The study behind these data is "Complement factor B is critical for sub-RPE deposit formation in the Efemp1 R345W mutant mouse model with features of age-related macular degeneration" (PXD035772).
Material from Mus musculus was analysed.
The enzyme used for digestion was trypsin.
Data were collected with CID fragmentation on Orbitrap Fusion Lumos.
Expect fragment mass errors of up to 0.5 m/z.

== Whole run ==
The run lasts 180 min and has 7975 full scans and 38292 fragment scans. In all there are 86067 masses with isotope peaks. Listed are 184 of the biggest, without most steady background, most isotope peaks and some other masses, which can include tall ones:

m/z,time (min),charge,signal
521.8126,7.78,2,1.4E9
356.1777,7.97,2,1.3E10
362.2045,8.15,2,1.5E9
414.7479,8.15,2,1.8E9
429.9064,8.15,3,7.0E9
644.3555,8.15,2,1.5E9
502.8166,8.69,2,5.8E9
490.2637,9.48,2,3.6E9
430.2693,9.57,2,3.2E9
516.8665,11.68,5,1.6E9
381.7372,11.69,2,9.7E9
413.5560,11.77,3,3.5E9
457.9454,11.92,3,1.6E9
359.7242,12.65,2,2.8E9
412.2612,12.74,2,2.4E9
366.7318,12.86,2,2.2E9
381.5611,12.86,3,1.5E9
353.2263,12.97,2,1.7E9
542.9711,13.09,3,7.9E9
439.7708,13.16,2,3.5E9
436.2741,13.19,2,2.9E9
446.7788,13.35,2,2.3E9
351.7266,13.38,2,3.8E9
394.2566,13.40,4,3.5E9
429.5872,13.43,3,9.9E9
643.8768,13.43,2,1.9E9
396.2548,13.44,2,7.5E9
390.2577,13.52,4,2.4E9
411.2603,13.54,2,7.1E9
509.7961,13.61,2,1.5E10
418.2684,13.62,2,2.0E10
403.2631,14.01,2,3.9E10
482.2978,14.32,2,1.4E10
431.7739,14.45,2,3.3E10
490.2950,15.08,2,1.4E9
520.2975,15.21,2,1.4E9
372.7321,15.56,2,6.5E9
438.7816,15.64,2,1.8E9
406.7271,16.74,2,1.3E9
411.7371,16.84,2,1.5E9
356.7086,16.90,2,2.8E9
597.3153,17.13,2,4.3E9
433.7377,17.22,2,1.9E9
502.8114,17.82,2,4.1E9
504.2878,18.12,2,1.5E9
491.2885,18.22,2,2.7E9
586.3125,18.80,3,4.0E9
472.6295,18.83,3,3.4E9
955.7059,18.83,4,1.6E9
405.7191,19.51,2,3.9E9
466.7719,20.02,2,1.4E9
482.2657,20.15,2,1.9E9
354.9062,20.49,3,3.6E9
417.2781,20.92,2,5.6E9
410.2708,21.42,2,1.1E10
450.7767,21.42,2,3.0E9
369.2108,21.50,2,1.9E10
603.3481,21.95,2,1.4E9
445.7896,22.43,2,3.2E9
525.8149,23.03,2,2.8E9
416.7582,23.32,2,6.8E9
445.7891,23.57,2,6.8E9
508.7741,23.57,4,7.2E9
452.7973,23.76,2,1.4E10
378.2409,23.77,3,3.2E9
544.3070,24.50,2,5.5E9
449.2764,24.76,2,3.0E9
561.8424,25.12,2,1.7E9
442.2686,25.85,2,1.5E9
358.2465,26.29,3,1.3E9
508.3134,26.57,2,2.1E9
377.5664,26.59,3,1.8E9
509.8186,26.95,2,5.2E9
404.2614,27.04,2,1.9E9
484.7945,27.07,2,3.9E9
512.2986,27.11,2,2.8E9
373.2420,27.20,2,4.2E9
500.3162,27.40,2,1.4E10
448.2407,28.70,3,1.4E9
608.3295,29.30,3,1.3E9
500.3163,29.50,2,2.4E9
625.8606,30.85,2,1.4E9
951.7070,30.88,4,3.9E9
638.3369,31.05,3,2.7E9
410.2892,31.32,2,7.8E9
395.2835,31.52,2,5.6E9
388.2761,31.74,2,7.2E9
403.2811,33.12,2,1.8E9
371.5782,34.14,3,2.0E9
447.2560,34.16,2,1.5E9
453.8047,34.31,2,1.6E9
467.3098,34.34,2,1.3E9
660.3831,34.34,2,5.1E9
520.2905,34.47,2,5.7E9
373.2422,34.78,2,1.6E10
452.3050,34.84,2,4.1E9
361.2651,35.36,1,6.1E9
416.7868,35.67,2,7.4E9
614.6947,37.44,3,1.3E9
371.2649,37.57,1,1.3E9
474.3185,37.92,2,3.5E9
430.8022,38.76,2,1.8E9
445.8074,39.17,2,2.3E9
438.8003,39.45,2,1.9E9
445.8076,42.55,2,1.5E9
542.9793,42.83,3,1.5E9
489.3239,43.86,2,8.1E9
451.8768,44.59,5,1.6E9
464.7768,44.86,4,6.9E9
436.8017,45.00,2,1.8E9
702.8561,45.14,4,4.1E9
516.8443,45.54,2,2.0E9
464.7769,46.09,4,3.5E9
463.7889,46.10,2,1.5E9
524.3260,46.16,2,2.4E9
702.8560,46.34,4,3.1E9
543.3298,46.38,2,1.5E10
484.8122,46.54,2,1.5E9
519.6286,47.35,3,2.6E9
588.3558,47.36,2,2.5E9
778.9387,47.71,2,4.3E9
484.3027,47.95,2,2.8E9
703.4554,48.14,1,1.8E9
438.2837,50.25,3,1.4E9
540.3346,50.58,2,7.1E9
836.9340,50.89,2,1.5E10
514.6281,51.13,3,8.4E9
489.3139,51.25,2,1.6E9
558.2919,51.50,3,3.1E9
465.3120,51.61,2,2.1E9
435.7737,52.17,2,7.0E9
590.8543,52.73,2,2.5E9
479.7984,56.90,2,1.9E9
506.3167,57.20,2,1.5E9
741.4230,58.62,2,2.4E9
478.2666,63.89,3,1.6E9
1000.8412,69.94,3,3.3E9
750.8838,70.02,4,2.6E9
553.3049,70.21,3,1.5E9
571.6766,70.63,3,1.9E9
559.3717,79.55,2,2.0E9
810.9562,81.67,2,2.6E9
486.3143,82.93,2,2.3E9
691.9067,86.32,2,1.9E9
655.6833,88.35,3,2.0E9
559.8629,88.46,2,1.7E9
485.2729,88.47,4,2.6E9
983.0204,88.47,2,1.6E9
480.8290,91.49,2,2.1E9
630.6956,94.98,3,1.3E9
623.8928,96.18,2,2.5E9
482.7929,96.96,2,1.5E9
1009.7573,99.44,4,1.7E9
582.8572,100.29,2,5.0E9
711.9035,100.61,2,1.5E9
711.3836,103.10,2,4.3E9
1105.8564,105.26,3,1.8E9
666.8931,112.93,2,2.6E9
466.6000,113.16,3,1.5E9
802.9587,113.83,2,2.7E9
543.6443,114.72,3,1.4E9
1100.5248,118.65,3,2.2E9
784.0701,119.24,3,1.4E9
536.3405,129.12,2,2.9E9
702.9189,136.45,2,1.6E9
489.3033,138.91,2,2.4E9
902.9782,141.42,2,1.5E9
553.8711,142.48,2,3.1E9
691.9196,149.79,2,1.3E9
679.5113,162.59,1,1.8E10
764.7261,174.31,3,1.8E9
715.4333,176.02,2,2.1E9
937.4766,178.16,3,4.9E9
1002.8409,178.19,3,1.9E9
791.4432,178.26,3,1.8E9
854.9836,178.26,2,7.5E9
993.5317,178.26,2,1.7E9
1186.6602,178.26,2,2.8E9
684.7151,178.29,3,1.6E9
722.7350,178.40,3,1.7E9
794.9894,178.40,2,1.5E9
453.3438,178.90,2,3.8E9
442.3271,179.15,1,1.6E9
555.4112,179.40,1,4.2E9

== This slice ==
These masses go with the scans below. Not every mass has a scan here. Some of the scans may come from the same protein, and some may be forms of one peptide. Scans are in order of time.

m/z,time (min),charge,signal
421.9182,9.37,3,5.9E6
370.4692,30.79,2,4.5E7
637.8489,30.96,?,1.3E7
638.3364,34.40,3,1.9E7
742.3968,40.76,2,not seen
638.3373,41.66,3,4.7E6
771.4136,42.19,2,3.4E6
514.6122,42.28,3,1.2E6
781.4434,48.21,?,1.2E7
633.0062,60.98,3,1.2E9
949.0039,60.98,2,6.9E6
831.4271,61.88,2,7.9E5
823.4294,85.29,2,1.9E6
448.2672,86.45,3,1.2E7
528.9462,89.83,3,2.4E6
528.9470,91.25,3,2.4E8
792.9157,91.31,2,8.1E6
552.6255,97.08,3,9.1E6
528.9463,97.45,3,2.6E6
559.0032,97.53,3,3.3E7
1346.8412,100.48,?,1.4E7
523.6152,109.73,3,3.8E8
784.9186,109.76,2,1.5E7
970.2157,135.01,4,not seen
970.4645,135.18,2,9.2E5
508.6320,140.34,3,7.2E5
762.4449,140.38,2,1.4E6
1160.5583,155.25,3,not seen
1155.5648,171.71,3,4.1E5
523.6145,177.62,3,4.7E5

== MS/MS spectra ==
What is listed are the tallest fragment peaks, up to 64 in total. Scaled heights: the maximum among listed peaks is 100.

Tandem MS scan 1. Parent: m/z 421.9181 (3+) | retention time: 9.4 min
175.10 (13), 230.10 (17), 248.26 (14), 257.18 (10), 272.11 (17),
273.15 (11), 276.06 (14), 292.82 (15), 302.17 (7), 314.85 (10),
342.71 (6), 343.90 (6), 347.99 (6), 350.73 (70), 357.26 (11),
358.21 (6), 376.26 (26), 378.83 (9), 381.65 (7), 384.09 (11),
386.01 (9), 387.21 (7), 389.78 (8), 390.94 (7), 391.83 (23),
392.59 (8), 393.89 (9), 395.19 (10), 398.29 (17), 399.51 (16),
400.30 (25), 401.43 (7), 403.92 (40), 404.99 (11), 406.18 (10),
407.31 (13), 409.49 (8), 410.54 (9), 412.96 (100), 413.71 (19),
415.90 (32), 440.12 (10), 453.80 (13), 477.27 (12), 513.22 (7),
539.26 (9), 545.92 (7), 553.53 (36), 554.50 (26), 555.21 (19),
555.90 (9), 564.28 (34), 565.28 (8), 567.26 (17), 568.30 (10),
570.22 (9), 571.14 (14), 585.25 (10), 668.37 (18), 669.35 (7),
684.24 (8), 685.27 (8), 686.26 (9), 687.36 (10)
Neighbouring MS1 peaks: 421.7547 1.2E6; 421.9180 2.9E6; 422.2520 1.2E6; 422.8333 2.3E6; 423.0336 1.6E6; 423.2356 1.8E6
Possible sequences:
- (+229.16)-RAQDSTK(+229.16) 0.70
Source protein: Nucleolar protein 12 (Nol12, Q8BG17), if the peptide is right
Peak identities: 376.26 y1; 477.27 y2; 564.28 y3; 403.92 y5²⁺; 585.25 b3; 350.73 b4²⁺; 415.90 precursor-H2O³⁺; 565.28 y3 isotope

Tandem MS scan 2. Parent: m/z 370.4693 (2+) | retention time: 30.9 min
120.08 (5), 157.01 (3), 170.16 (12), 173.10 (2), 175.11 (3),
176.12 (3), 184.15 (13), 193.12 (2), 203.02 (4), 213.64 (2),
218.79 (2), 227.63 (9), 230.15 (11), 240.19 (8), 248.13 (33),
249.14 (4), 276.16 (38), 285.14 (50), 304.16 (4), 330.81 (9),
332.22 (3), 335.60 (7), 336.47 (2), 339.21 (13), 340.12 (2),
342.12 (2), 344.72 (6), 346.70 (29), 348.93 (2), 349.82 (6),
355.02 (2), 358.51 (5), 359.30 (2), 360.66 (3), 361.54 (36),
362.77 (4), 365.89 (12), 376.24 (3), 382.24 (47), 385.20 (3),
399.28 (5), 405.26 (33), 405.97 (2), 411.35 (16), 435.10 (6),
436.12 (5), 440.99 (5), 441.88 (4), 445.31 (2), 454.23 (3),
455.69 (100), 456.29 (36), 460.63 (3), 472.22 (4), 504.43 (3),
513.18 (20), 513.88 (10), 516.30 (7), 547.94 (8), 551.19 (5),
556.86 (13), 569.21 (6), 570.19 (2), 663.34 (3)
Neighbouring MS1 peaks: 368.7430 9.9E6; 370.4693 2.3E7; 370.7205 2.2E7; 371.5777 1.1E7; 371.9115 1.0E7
Possible sequences: no confident match

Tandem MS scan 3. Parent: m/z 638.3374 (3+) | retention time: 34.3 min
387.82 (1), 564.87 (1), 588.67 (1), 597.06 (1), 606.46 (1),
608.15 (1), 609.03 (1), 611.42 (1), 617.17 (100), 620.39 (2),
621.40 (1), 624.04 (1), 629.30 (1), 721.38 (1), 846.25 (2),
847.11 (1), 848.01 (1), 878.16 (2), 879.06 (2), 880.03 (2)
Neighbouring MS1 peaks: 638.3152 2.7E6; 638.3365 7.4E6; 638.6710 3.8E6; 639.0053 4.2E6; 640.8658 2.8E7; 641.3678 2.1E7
Possible sequences:
- (+229.16)-AQYEAM(+15.99)AEQNRK(+229.16) 0.60
Source protein: Keratin, type I cytoskeletal 12 (Krt12, Q64291) (or a close relative), if the peptide is right
Peak identities: no ion series assigned

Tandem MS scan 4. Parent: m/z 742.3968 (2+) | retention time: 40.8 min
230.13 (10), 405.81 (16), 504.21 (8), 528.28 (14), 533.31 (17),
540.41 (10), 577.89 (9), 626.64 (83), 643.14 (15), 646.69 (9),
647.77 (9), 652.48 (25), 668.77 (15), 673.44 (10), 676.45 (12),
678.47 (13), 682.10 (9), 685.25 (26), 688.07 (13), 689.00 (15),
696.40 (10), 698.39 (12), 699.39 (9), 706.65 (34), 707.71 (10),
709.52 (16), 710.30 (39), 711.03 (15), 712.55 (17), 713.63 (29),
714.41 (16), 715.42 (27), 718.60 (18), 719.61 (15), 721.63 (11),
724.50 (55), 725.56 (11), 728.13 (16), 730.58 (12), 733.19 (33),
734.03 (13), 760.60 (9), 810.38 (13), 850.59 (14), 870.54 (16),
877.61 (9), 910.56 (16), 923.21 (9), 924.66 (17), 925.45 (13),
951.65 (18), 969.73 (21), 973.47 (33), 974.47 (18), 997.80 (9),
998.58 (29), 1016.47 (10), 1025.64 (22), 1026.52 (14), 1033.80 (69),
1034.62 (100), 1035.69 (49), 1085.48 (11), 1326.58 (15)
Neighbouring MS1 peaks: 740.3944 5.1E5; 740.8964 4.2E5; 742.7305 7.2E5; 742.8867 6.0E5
Possible sequences: no peptide assigned

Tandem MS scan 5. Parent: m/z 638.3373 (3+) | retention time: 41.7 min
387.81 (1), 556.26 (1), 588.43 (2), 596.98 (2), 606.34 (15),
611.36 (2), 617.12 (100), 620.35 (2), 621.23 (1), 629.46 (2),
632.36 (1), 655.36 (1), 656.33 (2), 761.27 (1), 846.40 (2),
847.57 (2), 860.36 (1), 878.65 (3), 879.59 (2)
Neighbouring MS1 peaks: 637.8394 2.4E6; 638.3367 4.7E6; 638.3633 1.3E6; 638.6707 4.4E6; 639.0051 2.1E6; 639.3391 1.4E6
Possible sequences:
- (+229.16)-AQYEAM(+15.99)AEQNRK(+229.16) 0.60
Source protein: Keratin, type I cytoskeletal 12 (Krt12, Q64291) (or a close relative), if the peptide is right
Peak identities: 629.46 y3-NH3

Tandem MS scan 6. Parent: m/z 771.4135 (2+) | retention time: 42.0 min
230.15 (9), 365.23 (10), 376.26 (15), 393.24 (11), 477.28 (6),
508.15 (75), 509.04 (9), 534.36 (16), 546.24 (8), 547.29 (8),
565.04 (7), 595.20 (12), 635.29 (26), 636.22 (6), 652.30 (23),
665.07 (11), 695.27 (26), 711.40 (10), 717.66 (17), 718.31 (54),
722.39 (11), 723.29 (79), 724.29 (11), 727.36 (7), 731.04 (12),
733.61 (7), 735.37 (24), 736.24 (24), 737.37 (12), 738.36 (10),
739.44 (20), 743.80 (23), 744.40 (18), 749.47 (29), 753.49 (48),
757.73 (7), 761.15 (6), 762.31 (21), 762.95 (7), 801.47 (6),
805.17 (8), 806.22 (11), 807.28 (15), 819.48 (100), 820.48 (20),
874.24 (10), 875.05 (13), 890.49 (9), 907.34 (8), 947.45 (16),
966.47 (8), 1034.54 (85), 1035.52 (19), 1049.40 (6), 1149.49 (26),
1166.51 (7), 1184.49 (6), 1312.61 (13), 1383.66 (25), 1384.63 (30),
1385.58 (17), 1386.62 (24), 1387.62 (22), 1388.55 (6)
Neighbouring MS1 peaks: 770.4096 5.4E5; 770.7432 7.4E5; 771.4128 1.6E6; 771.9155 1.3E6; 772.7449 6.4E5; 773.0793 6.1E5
Possible sequences:
- (+229.16)-YDSGAPSTGTK(+229.16) 0.99
Source protein: Nuclear receptor corepressor 2 (Ncor2, Q9WU42)
Peak identities: 376.26 y1; 477.28 y2; 534.36 y3; 635.29 y4; 722.39 y5; 819.48 y6; 890.49 y7; 947.45 y8; 1034.54 y9; 1149.49 y10; 393.24 b1; 508.15 b2; 595.20 b3; 652.30 b4; 723.29 b5; 907.34 b7; 1166.51 b10; 801.47 y6-H2O; 365.23 a1; 762.31 precursor-H2O²⁺; 509.04 b2 isotope; 636.22 y4 isotope; 724.29 b5 isotope; 1035.52 y9 isotope

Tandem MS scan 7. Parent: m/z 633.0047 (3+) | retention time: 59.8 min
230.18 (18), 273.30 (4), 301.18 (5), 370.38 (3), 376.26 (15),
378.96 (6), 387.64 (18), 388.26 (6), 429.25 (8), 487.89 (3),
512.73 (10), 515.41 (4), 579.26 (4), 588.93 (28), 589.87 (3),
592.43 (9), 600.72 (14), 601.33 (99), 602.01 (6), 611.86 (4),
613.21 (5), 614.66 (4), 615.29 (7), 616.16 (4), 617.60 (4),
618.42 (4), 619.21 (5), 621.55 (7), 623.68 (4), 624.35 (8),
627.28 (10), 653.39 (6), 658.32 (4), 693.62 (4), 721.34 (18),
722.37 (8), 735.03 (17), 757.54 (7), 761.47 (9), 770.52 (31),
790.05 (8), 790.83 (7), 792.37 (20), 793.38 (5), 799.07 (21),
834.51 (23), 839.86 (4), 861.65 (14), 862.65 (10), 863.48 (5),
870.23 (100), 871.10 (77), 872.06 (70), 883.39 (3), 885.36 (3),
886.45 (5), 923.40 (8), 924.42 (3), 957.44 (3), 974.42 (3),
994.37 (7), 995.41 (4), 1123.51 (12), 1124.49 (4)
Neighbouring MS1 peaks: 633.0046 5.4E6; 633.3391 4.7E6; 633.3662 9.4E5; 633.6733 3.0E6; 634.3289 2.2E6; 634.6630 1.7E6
Possible sequences:
- (+229.16)-AQYEAMAEQNRK(+229.16) 0.99
Source protein: Keratin, type I cytoskeletal 12 (Krt12, Q64291) (or a close relative)
Peak identities: 376.26 y1; 487.89 y6²⁺; 588.93 y8²⁺; 653.39 y9²⁺; 735.03 y10²⁺; 799.07 y11²⁺; 301.18 b1; 429.25 b2; 592.43 b3; 721.34 b4; 792.37 b5; 923.40 b6; 994.37 b7; 1123.51 b8; 761.47 b11²⁺; 886.45 y5-NH3; 627.28 precursor-H2O³⁺; 722.37 b4 isotope; 793.38 b5 isotope; 924.42 b6 isotope; 995.41 b7 isotope; 1124.49 b8 isotope

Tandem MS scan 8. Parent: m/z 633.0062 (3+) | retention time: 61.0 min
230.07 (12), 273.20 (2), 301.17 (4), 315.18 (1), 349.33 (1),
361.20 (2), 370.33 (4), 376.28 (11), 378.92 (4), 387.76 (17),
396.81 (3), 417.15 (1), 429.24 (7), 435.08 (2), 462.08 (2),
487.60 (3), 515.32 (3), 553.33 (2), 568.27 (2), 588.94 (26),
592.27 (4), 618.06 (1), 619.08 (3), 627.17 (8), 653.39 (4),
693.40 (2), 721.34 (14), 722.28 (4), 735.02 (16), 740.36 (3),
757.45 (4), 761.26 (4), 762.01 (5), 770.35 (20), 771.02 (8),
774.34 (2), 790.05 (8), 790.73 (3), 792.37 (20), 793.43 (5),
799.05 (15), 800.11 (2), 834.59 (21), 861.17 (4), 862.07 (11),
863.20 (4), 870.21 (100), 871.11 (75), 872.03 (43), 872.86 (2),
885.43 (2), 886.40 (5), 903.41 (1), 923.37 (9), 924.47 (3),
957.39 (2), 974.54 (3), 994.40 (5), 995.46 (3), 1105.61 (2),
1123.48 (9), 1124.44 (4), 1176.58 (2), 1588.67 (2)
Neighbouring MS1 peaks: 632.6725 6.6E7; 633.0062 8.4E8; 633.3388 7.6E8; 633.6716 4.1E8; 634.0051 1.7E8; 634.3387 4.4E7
Same precursor as scan 7. Recurring here: that scan's b7, b8, b11²⁺, y1, y8²⁺, y9²⁺, y10²⁺ and y11²⁺.
Possible sequences:
- (+229.16)-AQYEAMAEQNRK(+229.16) 0.99
Source protein: Keratin, type I cytoskeletal 12 (Krt12, Q64291) (or a close relative)
Peak identities: 376.28 y1; 387.76 y4²⁺; 974.54 y6; 1105.61 y7; 1176.58 y8; 588.94 y8²⁺; 653.39 y9²⁺; 735.02 y10²⁺; 799.05 y11²⁺; 301.17 b1; 429.24 b2; 592.27 b3; 721.34 b4; 792.37 b5; 923.37 b6; 994.40 b7; 1123.48 b8; 761.26 b11²⁺; 515.32 y2-NH3; 757.45 y4-NH3; 885.43 y5-H2O; 886.40 y5-NH3; 790.05 y11-H2O²⁺; 273.20 a1; 627.17 precursor-H2O³⁺; 722.28 b4 isotope; 793.43 b5 isotope; 924.47 b6 isotope; 995.46 b7 isotope; 1124.44 b8 isotope

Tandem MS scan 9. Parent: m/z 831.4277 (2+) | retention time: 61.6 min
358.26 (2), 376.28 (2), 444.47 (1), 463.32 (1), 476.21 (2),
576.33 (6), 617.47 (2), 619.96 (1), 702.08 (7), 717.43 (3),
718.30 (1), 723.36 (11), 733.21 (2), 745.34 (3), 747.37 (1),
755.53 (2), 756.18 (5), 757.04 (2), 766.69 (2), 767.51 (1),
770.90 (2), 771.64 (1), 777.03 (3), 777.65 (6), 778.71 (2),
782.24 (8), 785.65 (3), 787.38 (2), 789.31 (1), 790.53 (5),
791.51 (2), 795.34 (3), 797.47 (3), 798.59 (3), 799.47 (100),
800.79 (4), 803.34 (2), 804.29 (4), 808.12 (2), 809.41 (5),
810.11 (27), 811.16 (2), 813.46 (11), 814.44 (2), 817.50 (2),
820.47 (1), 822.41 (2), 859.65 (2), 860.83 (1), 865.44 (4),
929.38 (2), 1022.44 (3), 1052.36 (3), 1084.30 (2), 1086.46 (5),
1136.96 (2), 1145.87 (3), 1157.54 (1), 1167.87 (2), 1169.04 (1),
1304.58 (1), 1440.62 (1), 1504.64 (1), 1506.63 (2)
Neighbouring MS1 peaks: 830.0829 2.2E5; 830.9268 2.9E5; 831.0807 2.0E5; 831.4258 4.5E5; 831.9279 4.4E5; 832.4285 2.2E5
Possible sequences:
- (+229.16)-QM(+15.99)YESSDLSK(+229.16) 0.90
Source protein: Interphotoreceptor matrix proteoglycan 2 (Impg2, Q80XH2)
Peak identities: 576.33 y3; 865.44 y6; 797.47 b4; 1086.46 b7; 822.41 precursor-H2O²⁺

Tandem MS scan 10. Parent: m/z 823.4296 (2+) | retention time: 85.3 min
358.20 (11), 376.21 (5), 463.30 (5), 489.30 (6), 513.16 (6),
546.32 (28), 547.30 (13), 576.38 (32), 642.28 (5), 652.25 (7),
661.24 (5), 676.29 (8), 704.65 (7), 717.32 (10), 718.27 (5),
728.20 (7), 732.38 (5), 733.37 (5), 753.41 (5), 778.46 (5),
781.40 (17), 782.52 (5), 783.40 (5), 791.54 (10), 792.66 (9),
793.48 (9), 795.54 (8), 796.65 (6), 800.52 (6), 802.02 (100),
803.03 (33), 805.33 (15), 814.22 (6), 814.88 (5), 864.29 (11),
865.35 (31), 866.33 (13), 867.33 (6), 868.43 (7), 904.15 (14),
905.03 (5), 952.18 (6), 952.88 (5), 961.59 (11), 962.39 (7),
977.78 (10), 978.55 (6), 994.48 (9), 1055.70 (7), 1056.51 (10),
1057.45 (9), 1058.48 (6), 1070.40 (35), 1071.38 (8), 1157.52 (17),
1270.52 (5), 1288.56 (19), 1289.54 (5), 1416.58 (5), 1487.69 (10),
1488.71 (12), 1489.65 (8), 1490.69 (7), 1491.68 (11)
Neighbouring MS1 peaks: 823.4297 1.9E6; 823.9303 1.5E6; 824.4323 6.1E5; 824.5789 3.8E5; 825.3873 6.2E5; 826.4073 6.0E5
Against scan 9, the neutral mass is about 16.00 Da lighter. Recurring here: scan 9's y3 and y6. Shifted by that mass: that scan's b4 to 781.40, b7 to 1070.40.
Possible sequences:
- (+229.16)-QMYESSDLSK(+229.16) 0.99
Source protein: Interphotoreceptor matrix proteoglycan 2 (Impg2, Q80XH2)
Peak identities: 376.21 y1; 463.30 y2; 576.38 y3; 778.46 y5; 865.35 y6; 994.48 y7; 1157.52 y8; 1288.56 y9; 358.20 b1; 489.30 b2; 652.25 b3; 781.40 b4; 868.43 b5; 1070.40 b7; 753.41 a4; 782.52 b4 isotope; 866.33 y6 isotope; 1071.38 b7 isotope; 1289.54 y9 isotope

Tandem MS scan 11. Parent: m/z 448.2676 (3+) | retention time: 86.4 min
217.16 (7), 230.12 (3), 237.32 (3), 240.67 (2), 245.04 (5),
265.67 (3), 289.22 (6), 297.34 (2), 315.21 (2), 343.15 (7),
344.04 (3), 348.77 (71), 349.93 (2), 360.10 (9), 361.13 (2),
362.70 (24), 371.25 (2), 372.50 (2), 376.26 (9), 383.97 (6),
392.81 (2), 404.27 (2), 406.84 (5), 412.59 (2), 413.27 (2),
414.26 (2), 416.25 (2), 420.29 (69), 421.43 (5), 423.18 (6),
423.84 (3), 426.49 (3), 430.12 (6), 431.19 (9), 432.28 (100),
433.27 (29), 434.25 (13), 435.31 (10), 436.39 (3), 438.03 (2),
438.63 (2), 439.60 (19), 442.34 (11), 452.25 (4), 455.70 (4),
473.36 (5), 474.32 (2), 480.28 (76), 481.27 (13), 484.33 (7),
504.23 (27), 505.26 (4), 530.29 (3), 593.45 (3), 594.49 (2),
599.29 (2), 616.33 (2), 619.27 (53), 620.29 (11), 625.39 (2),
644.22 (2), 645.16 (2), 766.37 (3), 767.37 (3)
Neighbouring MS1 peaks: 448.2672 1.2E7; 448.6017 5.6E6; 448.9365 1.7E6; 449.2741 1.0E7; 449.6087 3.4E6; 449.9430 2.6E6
Possible sequences:
- (+229.16)-LHPFDAGK(+229.16) 0.99
Source protein: Histone deacetylase 11 (Hdac11, Q91WA3)
Peak identities: 376.26 y1; 433.27 y2; 504.23 y3; 619.27 y4; 766.37 y5; 432.28 y6²⁺; 343.15 b1; 480.28 b2; 362.70 b4²⁺; 420.29 b5²⁺; 455.70 b6²⁺; 484.33 b7²⁺; 452.25 a2; 442.34 precursor-H2O³⁺; 481.27 b2 isotope; 505.26 y3 isotope; 620.29 y4 isotope

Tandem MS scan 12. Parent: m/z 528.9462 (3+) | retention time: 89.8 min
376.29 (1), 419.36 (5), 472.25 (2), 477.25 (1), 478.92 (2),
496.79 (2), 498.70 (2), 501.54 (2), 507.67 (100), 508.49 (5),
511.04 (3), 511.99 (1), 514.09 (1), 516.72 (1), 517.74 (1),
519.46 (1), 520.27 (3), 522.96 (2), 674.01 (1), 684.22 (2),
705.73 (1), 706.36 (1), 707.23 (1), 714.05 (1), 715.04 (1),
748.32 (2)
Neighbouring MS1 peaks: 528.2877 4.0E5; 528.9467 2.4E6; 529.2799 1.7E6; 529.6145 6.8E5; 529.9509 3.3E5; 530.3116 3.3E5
Possible sequences:
- (+229.16)-LEM(+15.99)EIETYRR 0.90
Source protein: Keratin, type I cytoskeletal 12 (Krt12, Q64291) (or a close relative)
Peak identities: 419.36 y6²⁺

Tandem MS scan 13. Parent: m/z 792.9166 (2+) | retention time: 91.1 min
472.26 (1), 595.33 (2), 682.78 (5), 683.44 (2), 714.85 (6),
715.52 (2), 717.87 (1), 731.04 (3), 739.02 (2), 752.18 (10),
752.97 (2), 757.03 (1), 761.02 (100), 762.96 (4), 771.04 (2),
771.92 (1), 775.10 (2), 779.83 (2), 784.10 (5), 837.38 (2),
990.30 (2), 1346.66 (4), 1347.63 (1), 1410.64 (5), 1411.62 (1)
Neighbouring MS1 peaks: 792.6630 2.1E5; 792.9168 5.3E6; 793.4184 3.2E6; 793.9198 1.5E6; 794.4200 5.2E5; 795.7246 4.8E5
Possible sequences:
- (+229.16)-LEM(+15.99)EIETYRR 0.90
Source protein: Keratin, type I cytoskeletal 12 (Krt12, Q64291) (or a close relative)
Peak identities: 595.33 y4; 472.26 b2; 1410.64 b9; 784.10 precursor-H2O²⁺; 1411.62 b9 isotope

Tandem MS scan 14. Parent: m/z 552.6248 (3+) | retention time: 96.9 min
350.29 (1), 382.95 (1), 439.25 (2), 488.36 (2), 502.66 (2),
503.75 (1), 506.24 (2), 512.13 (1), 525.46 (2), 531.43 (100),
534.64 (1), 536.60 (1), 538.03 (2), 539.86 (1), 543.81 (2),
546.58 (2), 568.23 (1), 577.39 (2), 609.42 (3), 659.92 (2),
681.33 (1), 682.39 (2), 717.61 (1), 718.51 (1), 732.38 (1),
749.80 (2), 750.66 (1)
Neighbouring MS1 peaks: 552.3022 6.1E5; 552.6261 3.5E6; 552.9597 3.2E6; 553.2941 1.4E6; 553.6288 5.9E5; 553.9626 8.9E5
Possible sequences:
- (+229.16)-ARLEM(+15.99)EIETYR 0.85
Source protein: Keratin, type I cytoskeletal 12 (Krt12, Q64291) (or a close relative)
Peak identities: 543.81 y8²⁺; 609.42 b8²⁺; 659.92 b9²⁺

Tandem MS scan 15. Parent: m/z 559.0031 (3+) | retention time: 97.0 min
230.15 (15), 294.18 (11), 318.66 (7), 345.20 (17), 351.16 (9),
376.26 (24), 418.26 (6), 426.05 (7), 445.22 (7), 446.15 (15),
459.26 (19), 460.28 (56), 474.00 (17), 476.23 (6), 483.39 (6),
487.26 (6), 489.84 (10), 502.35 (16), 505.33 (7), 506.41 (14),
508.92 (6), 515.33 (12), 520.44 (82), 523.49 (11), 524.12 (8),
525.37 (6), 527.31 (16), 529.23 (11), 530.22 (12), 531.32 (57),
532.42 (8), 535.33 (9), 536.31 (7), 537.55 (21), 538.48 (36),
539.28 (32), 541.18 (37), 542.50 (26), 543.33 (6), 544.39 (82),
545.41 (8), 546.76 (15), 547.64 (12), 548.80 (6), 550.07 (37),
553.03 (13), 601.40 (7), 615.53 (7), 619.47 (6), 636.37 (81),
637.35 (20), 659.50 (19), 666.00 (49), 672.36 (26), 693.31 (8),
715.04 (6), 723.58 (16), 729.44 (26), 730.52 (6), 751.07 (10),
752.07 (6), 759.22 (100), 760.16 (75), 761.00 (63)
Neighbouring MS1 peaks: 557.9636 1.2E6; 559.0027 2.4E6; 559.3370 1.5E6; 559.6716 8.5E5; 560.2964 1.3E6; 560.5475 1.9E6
Possible sequences:
- (+229.16)-DTLLGPGRPYK(+229.16) 0.99
Source protein: L-dopachrome tautomerase (Dct, P29812)
Peak identities: 376.26 y1; 539.28 y2; 636.37 y3; 318.66 y3²⁺; 474.00 y6²⁺; 502.35 y7²⁺; 615.53 y9²⁺; 666.00 y10²⁺; 345.20 b1; 446.15 b2; 672.36 b4; 729.44 b5; 520.44 b8²⁺; 418.26 a2; 531.32 a3; 553.03 precursor-H2O³⁺; 637.35 y3 isotope; 730.52 b5 isotope

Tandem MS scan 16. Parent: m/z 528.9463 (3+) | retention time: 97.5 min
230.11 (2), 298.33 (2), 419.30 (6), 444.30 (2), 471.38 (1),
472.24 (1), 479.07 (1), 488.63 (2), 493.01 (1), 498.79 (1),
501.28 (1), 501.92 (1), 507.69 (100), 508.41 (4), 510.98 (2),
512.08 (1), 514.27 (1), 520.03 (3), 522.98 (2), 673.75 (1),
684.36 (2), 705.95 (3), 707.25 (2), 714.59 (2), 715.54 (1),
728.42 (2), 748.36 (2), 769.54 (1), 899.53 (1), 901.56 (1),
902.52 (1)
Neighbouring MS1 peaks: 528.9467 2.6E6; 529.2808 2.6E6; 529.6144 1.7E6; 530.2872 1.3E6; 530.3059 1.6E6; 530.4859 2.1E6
Possible sequences:
- (+229.16)-LEM(+15.99)EIETYRR 0.90
Source protein: Keratin, type I cytoskeletal 12 (Krt12, Q64291) (or a close relative)
Peak identities: 298.33 y4²⁺; 419.30 y6²⁺; 748.36 b4; 705.95 b9²⁺; 522.98 precursor-H2O³⁺

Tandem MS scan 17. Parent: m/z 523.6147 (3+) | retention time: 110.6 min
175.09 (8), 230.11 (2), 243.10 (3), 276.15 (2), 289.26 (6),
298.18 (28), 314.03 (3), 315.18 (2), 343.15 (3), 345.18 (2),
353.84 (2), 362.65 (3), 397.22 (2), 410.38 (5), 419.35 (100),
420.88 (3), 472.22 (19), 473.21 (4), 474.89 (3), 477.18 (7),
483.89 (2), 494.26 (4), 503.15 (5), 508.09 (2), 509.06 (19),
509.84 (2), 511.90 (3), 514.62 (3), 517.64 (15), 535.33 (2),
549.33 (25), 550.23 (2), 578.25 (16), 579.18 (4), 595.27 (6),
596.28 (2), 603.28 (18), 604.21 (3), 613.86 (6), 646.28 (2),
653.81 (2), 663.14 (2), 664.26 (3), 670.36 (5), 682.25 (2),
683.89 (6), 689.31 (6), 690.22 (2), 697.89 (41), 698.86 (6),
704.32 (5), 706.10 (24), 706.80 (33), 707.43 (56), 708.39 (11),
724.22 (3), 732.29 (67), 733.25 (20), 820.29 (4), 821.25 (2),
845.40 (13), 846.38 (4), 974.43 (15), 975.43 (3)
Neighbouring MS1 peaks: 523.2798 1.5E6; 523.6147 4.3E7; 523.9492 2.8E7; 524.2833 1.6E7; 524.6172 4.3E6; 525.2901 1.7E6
Compared with scan 16, the neutral mass is about 15.99 Da lighter. Recurring here: scan 16's y4²⁺ and y6²⁺. Shifted by that mass, divided by the ion's charge: that scan's b4 to 732.29, b9²⁺ to 697.89.
Possible sequences:
- (+229.16)-LEMEIETYRR 0.99
Source protein: Keratin, type I cytoskeletal 12 (Krt12, Q64291) (or a close relative)
Peak identities: 175.09 y1; 494.26 y3; 595.27 y4; 298.18 y4²⁺; 724.22 y5; 362.65 y5²⁺; 419.35 y6²⁺; 483.89 y7²⁺; 549.33 y8²⁺; 613.86 y9²⁺; 343.15 b1; 472.22 b2; 603.28 b3; 732.29 b4; 845.40 b5; 974.43 b6; 697.89 b9²⁺; 477.18 y3-NH3; 578.25 y4-NH3; 517.64 precursor-H2O³⁺; 473.21 b2 isotope; 579.18 y4-NH3 isotope; 596.28 y4 isotope; 604.21 b3 isotope; 733.25 b4 isotope; 846.38 b5 isotope; 975.43 b6 isotope

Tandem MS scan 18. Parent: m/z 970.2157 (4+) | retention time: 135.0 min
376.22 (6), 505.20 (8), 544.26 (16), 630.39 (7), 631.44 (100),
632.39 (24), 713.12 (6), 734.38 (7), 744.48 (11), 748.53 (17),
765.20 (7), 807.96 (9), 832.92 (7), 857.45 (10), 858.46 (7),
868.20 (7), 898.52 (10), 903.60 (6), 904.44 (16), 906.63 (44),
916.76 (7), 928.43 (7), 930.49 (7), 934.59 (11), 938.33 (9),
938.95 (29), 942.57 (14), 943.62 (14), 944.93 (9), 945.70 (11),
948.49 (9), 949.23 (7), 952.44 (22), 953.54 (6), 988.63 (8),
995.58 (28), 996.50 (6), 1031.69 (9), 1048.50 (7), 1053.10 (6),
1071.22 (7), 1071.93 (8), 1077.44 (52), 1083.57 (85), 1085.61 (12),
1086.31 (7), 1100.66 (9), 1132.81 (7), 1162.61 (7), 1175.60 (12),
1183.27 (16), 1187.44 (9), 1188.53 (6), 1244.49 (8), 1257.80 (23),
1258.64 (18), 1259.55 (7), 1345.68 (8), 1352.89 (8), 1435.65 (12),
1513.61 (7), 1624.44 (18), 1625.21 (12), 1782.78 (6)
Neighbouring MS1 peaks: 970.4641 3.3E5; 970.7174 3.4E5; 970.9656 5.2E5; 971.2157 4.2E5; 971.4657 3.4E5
Possible sequences:
- (+229.16)-ADQPPC(+57.02)C(+57.02)EGPTATC(+57.02)QSPISQVSSSASSNIPSAK(+229.16) 0.90
Source protein: Interferon-activable protein 205-A (Ifi205a, Q8CGE8)
Peak identities: 376.22 y1; 631.44 y4; 744.48 y5; 945.70 y7; 944.93 y17²⁺; 988.63 y18²⁺; 1132.81 y20²⁺; 1183.27 y21²⁺; 544.26 b3; 898.52 b6; 1187.44 b8; 1244.49 b9; 1513.61 b12; 807.96 b13²⁺; 995.58 b16²⁺; 1100.66 b18²⁺; 1257.80 b21²⁺; 1624.44 b29²⁺; 928.43 y7-NH3; 1085.61 y9-H2O; 632.39 y4 isotope; 1188.53 b8 isotope

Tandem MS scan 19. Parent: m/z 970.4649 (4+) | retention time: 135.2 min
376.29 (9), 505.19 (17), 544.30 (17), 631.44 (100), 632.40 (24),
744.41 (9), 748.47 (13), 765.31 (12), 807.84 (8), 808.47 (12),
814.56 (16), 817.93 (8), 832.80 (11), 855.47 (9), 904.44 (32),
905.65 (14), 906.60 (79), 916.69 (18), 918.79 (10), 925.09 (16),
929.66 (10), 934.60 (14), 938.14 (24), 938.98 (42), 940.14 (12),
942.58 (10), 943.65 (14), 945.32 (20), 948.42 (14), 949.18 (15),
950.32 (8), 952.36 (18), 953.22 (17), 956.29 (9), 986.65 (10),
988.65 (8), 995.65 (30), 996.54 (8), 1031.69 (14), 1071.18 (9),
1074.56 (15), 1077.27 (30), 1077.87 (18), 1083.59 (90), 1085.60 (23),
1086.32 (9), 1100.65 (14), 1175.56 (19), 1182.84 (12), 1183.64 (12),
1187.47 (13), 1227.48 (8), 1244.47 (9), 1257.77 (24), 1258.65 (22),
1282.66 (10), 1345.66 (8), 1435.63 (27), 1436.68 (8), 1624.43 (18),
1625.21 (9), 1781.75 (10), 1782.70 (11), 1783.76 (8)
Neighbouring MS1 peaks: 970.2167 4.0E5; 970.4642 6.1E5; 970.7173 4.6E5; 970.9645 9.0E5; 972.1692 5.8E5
Possible sequences:
- (+229.16)-ADQPPC(+57.02)C(+57.02)EGPTATC(+57.02)QSPISQVSSSASSNIPSAK(+229.16) picked at isotope +1 0.85
Source protein: Interferon-activable protein 205-A (Ifi205a, Q8CGE8)
Peak identities: 376.29 y1; 631.44 y4; 744.41 y5; 988.65 y18²⁺; 544.30 b3; 1187.47 b8; 1244.47 b9; 995.65 b16²⁺; 1100.65 b18²⁺; 1257.77 b21²⁺; 1624.43 b29²⁺; 1085.60 y9-H2O; 1227.48 b9-NH3; 986.65 b16-H2O²⁺; 945.32 y17²⁺ or y7; 632.40 y4 isotope

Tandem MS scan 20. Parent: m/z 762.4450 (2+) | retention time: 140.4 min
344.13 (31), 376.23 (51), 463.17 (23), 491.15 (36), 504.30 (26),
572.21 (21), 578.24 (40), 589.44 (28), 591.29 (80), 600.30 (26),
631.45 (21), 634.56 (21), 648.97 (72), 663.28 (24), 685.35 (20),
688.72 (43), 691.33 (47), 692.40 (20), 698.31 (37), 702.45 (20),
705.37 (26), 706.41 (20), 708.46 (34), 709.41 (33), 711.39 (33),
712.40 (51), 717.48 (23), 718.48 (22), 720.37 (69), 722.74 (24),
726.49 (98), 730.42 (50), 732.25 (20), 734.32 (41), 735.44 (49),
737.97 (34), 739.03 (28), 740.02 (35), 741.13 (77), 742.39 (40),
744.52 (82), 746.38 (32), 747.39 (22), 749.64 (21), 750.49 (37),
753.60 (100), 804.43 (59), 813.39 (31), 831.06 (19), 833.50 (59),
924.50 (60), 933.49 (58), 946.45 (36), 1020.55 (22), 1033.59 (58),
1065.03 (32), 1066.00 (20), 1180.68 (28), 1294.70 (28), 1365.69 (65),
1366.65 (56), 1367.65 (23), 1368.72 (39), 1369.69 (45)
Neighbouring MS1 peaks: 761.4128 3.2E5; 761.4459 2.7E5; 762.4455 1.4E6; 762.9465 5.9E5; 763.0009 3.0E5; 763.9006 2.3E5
Possible sequences:
- (+229.16)-NFSLLESQK(+229.16) 0.99
Source protein: Cytosolic iron-sulfur assembly component 3 (Ciao3, Q7TMW6)
Peak identities: 376.23 y1; 504.30 y2; 591.29 y3; 720.37 y4; 833.50 y5; 946.45 y6; 1033.59 y7; 1180.68 y8; 344.13 b1; 491.15 b2; 578.24 b3; 691.33 b4; 804.43 b5; 933.49 b6; 1020.55 b7; 702.45 y4-H2O; 463.17 a2; 753.60 precursor-H2O²⁺; 692.40 b4 isotope

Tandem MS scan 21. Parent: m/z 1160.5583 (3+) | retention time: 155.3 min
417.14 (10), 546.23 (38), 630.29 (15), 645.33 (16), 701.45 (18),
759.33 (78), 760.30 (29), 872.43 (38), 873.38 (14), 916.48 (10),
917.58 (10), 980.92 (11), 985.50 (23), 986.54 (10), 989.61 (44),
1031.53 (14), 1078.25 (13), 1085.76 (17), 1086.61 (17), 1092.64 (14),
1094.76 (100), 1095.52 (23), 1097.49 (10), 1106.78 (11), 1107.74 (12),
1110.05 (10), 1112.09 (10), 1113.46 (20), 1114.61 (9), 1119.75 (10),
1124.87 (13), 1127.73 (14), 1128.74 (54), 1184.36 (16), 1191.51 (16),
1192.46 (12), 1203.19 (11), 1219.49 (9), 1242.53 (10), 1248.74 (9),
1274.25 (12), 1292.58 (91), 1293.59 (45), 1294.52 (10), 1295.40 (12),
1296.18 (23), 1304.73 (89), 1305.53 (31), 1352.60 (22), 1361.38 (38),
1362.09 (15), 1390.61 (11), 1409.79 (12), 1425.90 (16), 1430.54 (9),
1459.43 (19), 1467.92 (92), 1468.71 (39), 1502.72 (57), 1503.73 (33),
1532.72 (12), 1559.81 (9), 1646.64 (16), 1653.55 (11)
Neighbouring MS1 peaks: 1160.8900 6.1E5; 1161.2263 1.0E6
Possible sequences:
- (+229.16)-TSLVASQDC(+57.02)TPLGSNM(+15.99)SDQEQLLNVENQR 0.99
Source protein: Supervillin (Svil, Q8K4L3)
Peak identities: 417.14 y3; 546.23 y4; 645.33 y5; 759.33 y6; 872.43 y7; 985.50 y8; 1113.46 y9; 1242.53 y10; 989.61 y17²⁺; 1094.76 y19²⁺; 1390.61 y24²⁺; 1425.90 y25²⁺; 630.29 b4; 701.45 b5; 916.48 b7; 1031.53 b8; 1191.51 b9; 1292.58 b10; 1502.72 b12; 1559.81 b13; 1646.64 b14; 1119.75 b19²⁺; 1304.73 b22²⁺; 1361.38 b23²⁺; 1467.92 b25²⁺; 1532.72 b26²⁺; 1653.55 b28²⁺; 760.30 y6 isotope; 873.38 y7 isotope; 986.54 y8 isotope; 1114.61 y9 isotope; 1192.46 b9 isotope; 1293.59 b10 isotope; 1503.73 b12 isotope

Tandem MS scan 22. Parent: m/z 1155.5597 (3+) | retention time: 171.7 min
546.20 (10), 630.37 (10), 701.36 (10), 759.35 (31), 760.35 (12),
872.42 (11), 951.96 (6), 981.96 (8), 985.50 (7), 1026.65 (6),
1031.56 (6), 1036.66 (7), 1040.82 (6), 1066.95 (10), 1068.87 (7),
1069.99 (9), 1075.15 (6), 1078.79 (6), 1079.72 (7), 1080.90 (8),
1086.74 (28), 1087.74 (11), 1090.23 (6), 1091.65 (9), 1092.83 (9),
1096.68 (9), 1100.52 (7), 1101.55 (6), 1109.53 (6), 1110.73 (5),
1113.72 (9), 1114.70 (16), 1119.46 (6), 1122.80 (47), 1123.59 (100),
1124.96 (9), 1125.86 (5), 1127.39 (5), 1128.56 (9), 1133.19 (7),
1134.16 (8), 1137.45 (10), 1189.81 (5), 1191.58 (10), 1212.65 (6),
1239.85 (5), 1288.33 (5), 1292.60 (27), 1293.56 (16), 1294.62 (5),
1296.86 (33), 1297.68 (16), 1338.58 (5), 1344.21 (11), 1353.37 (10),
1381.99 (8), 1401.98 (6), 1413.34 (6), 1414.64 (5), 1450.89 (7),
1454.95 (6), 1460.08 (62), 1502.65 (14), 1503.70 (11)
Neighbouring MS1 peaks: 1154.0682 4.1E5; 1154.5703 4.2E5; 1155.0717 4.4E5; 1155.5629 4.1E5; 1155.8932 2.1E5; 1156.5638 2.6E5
Possible sequences:
- (+229.16)-TSLVASQDC(+57.02)TPLGSNMSDQEQLLNVENQR picked at isotope +1 0.90
Source protein: Supervillin (Svil, Q8K4L3)
Peak identities: 546.20 y4; 759.35 y6; 872.42 y7; 985.50 y8; 1086.74 y19²⁺; 1137.45 y20²⁺; 1338.58 y23²⁺; 1381.99 y24²⁺; 630.37 b4; 701.36 b5; 1031.56 b8; 1191.58 b9; 1292.60 b10; 1502.65 b12; 1296.86 b22²⁺; 1353.37 b23²⁺; 1460.08 b25²⁺; 1344.21 b23-H2O²⁺; 760.35 y6 isotope; 1293.56 b10 isotope; 1503.70 b12 isotope

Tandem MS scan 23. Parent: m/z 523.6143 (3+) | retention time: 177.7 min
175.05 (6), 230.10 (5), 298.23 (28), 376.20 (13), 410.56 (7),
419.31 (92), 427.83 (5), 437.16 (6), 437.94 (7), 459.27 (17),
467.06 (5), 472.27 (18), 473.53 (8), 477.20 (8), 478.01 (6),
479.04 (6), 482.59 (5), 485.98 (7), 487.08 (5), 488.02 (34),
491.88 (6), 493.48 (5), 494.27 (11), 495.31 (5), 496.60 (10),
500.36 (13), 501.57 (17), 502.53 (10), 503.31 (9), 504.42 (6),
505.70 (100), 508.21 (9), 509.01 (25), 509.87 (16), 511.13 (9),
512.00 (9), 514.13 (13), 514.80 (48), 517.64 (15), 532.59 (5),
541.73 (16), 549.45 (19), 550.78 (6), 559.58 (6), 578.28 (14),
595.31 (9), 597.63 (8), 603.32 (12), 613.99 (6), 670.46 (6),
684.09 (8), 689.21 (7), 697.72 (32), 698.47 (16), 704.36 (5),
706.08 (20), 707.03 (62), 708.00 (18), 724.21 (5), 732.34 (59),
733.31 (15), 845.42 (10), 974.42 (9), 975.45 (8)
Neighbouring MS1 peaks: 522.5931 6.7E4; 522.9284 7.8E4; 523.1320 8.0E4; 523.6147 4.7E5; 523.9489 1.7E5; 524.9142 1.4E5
The same precursor as scan 17, but 67 min later. Shared peaks include that scan's y1, y3, y4, y4²⁺, y5, y6²⁺, y8²⁺ and y9²⁺.
Possible sequences:
- (+229.16)-LEMEIETYRR 0.99
Source protein: Keratin, type I cytoskeletal 12 (Krt12, Q64291) (or a close relative)
Peak identities: 175.05 y1; 494.27 y3; 595.31 y4; 298.23 y4²⁺; 724.21 y5; 419.31 y6²⁺; 549.45 y8²⁺; 613.99 y9²⁺; 472.27 b2; 603.32 b3; 732.34 b4; 845.42 b5; 974.42 b6; 488.02 b6²⁺; 697.72 b9²⁺; 477.20 y3-NH3; 578.28 y4-NH3; 517.64 precursor-H2O³⁺; 733.31 b4 isotope

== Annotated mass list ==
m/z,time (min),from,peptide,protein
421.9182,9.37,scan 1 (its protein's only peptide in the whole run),(+229.16)-RAQDSTK(+229.16) (uncertain),"Nol12, if the peptide is right (rests on one peptide)"
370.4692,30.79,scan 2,no label,-
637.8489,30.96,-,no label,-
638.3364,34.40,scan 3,(+229.16)-AQYEAM(+15.99)AEQNRK(+229.16) (uncertain),"Krt12 (or a close relative), if the peptide is right"
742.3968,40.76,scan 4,no label,-
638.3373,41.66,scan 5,(+229.16)-AQYEAM(+15.99)AEQNRK(+229.16) (uncertain),"Krt12 (or a close relative), if the peptide is right"
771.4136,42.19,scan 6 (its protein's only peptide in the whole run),(+229.16)-YDSGAPSTGTK(+229.16),Ncor2 (rests on one peptide)
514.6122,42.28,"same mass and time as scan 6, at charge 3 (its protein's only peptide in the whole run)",(+229.16)-YDSGAPSTGTK(+229.16),Ncor2 (rests on one peptide)
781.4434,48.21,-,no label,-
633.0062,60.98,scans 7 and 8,(+229.16)-AQYEAMAEQNRK(+229.16),Krt12 (or a close relative)
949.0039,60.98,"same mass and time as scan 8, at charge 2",(+229.16)-AQYEAMAEQNRK(+229.16),Krt12 (or a close relative)
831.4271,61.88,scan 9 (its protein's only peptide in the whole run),(+229.16)-QM(+15.99)YESSDLSK(+229.16),Impg2 (rests on one peptide)
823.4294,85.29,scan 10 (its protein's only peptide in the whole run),(+229.16)-QMYESSDLSK(+229.16),Impg2 (rests on one peptide)
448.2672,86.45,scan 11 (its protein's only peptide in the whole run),(+229.16)-LHPFDAGK(+229.16),Hdac11 (rests on one peptide)
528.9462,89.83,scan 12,(+229.16)-LEM(+15.99)EIETYRR,Krt12 (or a close relative)
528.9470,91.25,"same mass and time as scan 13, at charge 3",(+229.16)-LEM(+15.99)EIETYRR,Krt12 (or a close relative)
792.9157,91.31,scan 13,(+229.16)-LEM(+15.99)EIETYRR,Krt12 (or a close relative)
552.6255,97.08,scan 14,(+229.16)-ARLEM(+15.99)EIETYR,Krt12 (or a close relative)
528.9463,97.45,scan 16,(+229.16)-LEM(+15.99)EIETYRR,Krt12 (or a close relative)
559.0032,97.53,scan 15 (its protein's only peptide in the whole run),(+229.16)-DTLLGPGRPYK(+229.16),Dct (rests on one peptide)
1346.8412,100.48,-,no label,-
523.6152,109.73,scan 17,(+229.16)-LEMEIETYRR,Krt12 (or a close relative)
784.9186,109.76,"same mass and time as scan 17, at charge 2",(+229.16)-LEMEIETYRR,Krt12 (or a close relative)
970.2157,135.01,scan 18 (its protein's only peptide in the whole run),(+229.16)-ADQPPC(+57.02)C(+57.02)EGPTATC(+57.02)QSPISQVSSSASSNIPSAK(+229.16),Ifi205a (rests on one peptide)
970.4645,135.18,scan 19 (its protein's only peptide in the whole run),(+229.16)-ADQPPC(+57.02)C(+57.02)EGPTATC(+57.02)QSPISQVSSSASSNIPSAK(+229.16) picked at isotope +1,Ifi205a (rests on one peptide)
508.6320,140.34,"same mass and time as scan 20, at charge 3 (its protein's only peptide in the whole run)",(+229.16)-NFSLLESQK(+229.16),Ciao3 (rests on one peptide)
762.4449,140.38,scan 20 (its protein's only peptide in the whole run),(+229.16)-NFSLLESQK(+229.16),Ciao3 (rests on one peptide)
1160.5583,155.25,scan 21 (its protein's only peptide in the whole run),(+229.16)-TSLVASQDC(+57.02)TPLGSNM(+15.99)SDQEQLLNVENQR,Svil (rests on one peptide)
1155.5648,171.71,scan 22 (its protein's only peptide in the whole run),(+229.16)-TSLVASQDC(+57.02)TPLGSNMSDQEQLLNVENQR picked at isotope +1,Svil (rests on one peptide)
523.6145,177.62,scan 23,(+229.16)-LEMEIETYRR,Krt12 (or a close relative)

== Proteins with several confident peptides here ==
- Scans 7, 8, 12, 13, 14, 16, 17 and 23: 3 peptides of Keratin, type I cytoskeletal 12 (Krt12, Q64291). These scans cover residues 296-307 and 413-424 of its 487 residues. Scans 3 and 5 may belong here too.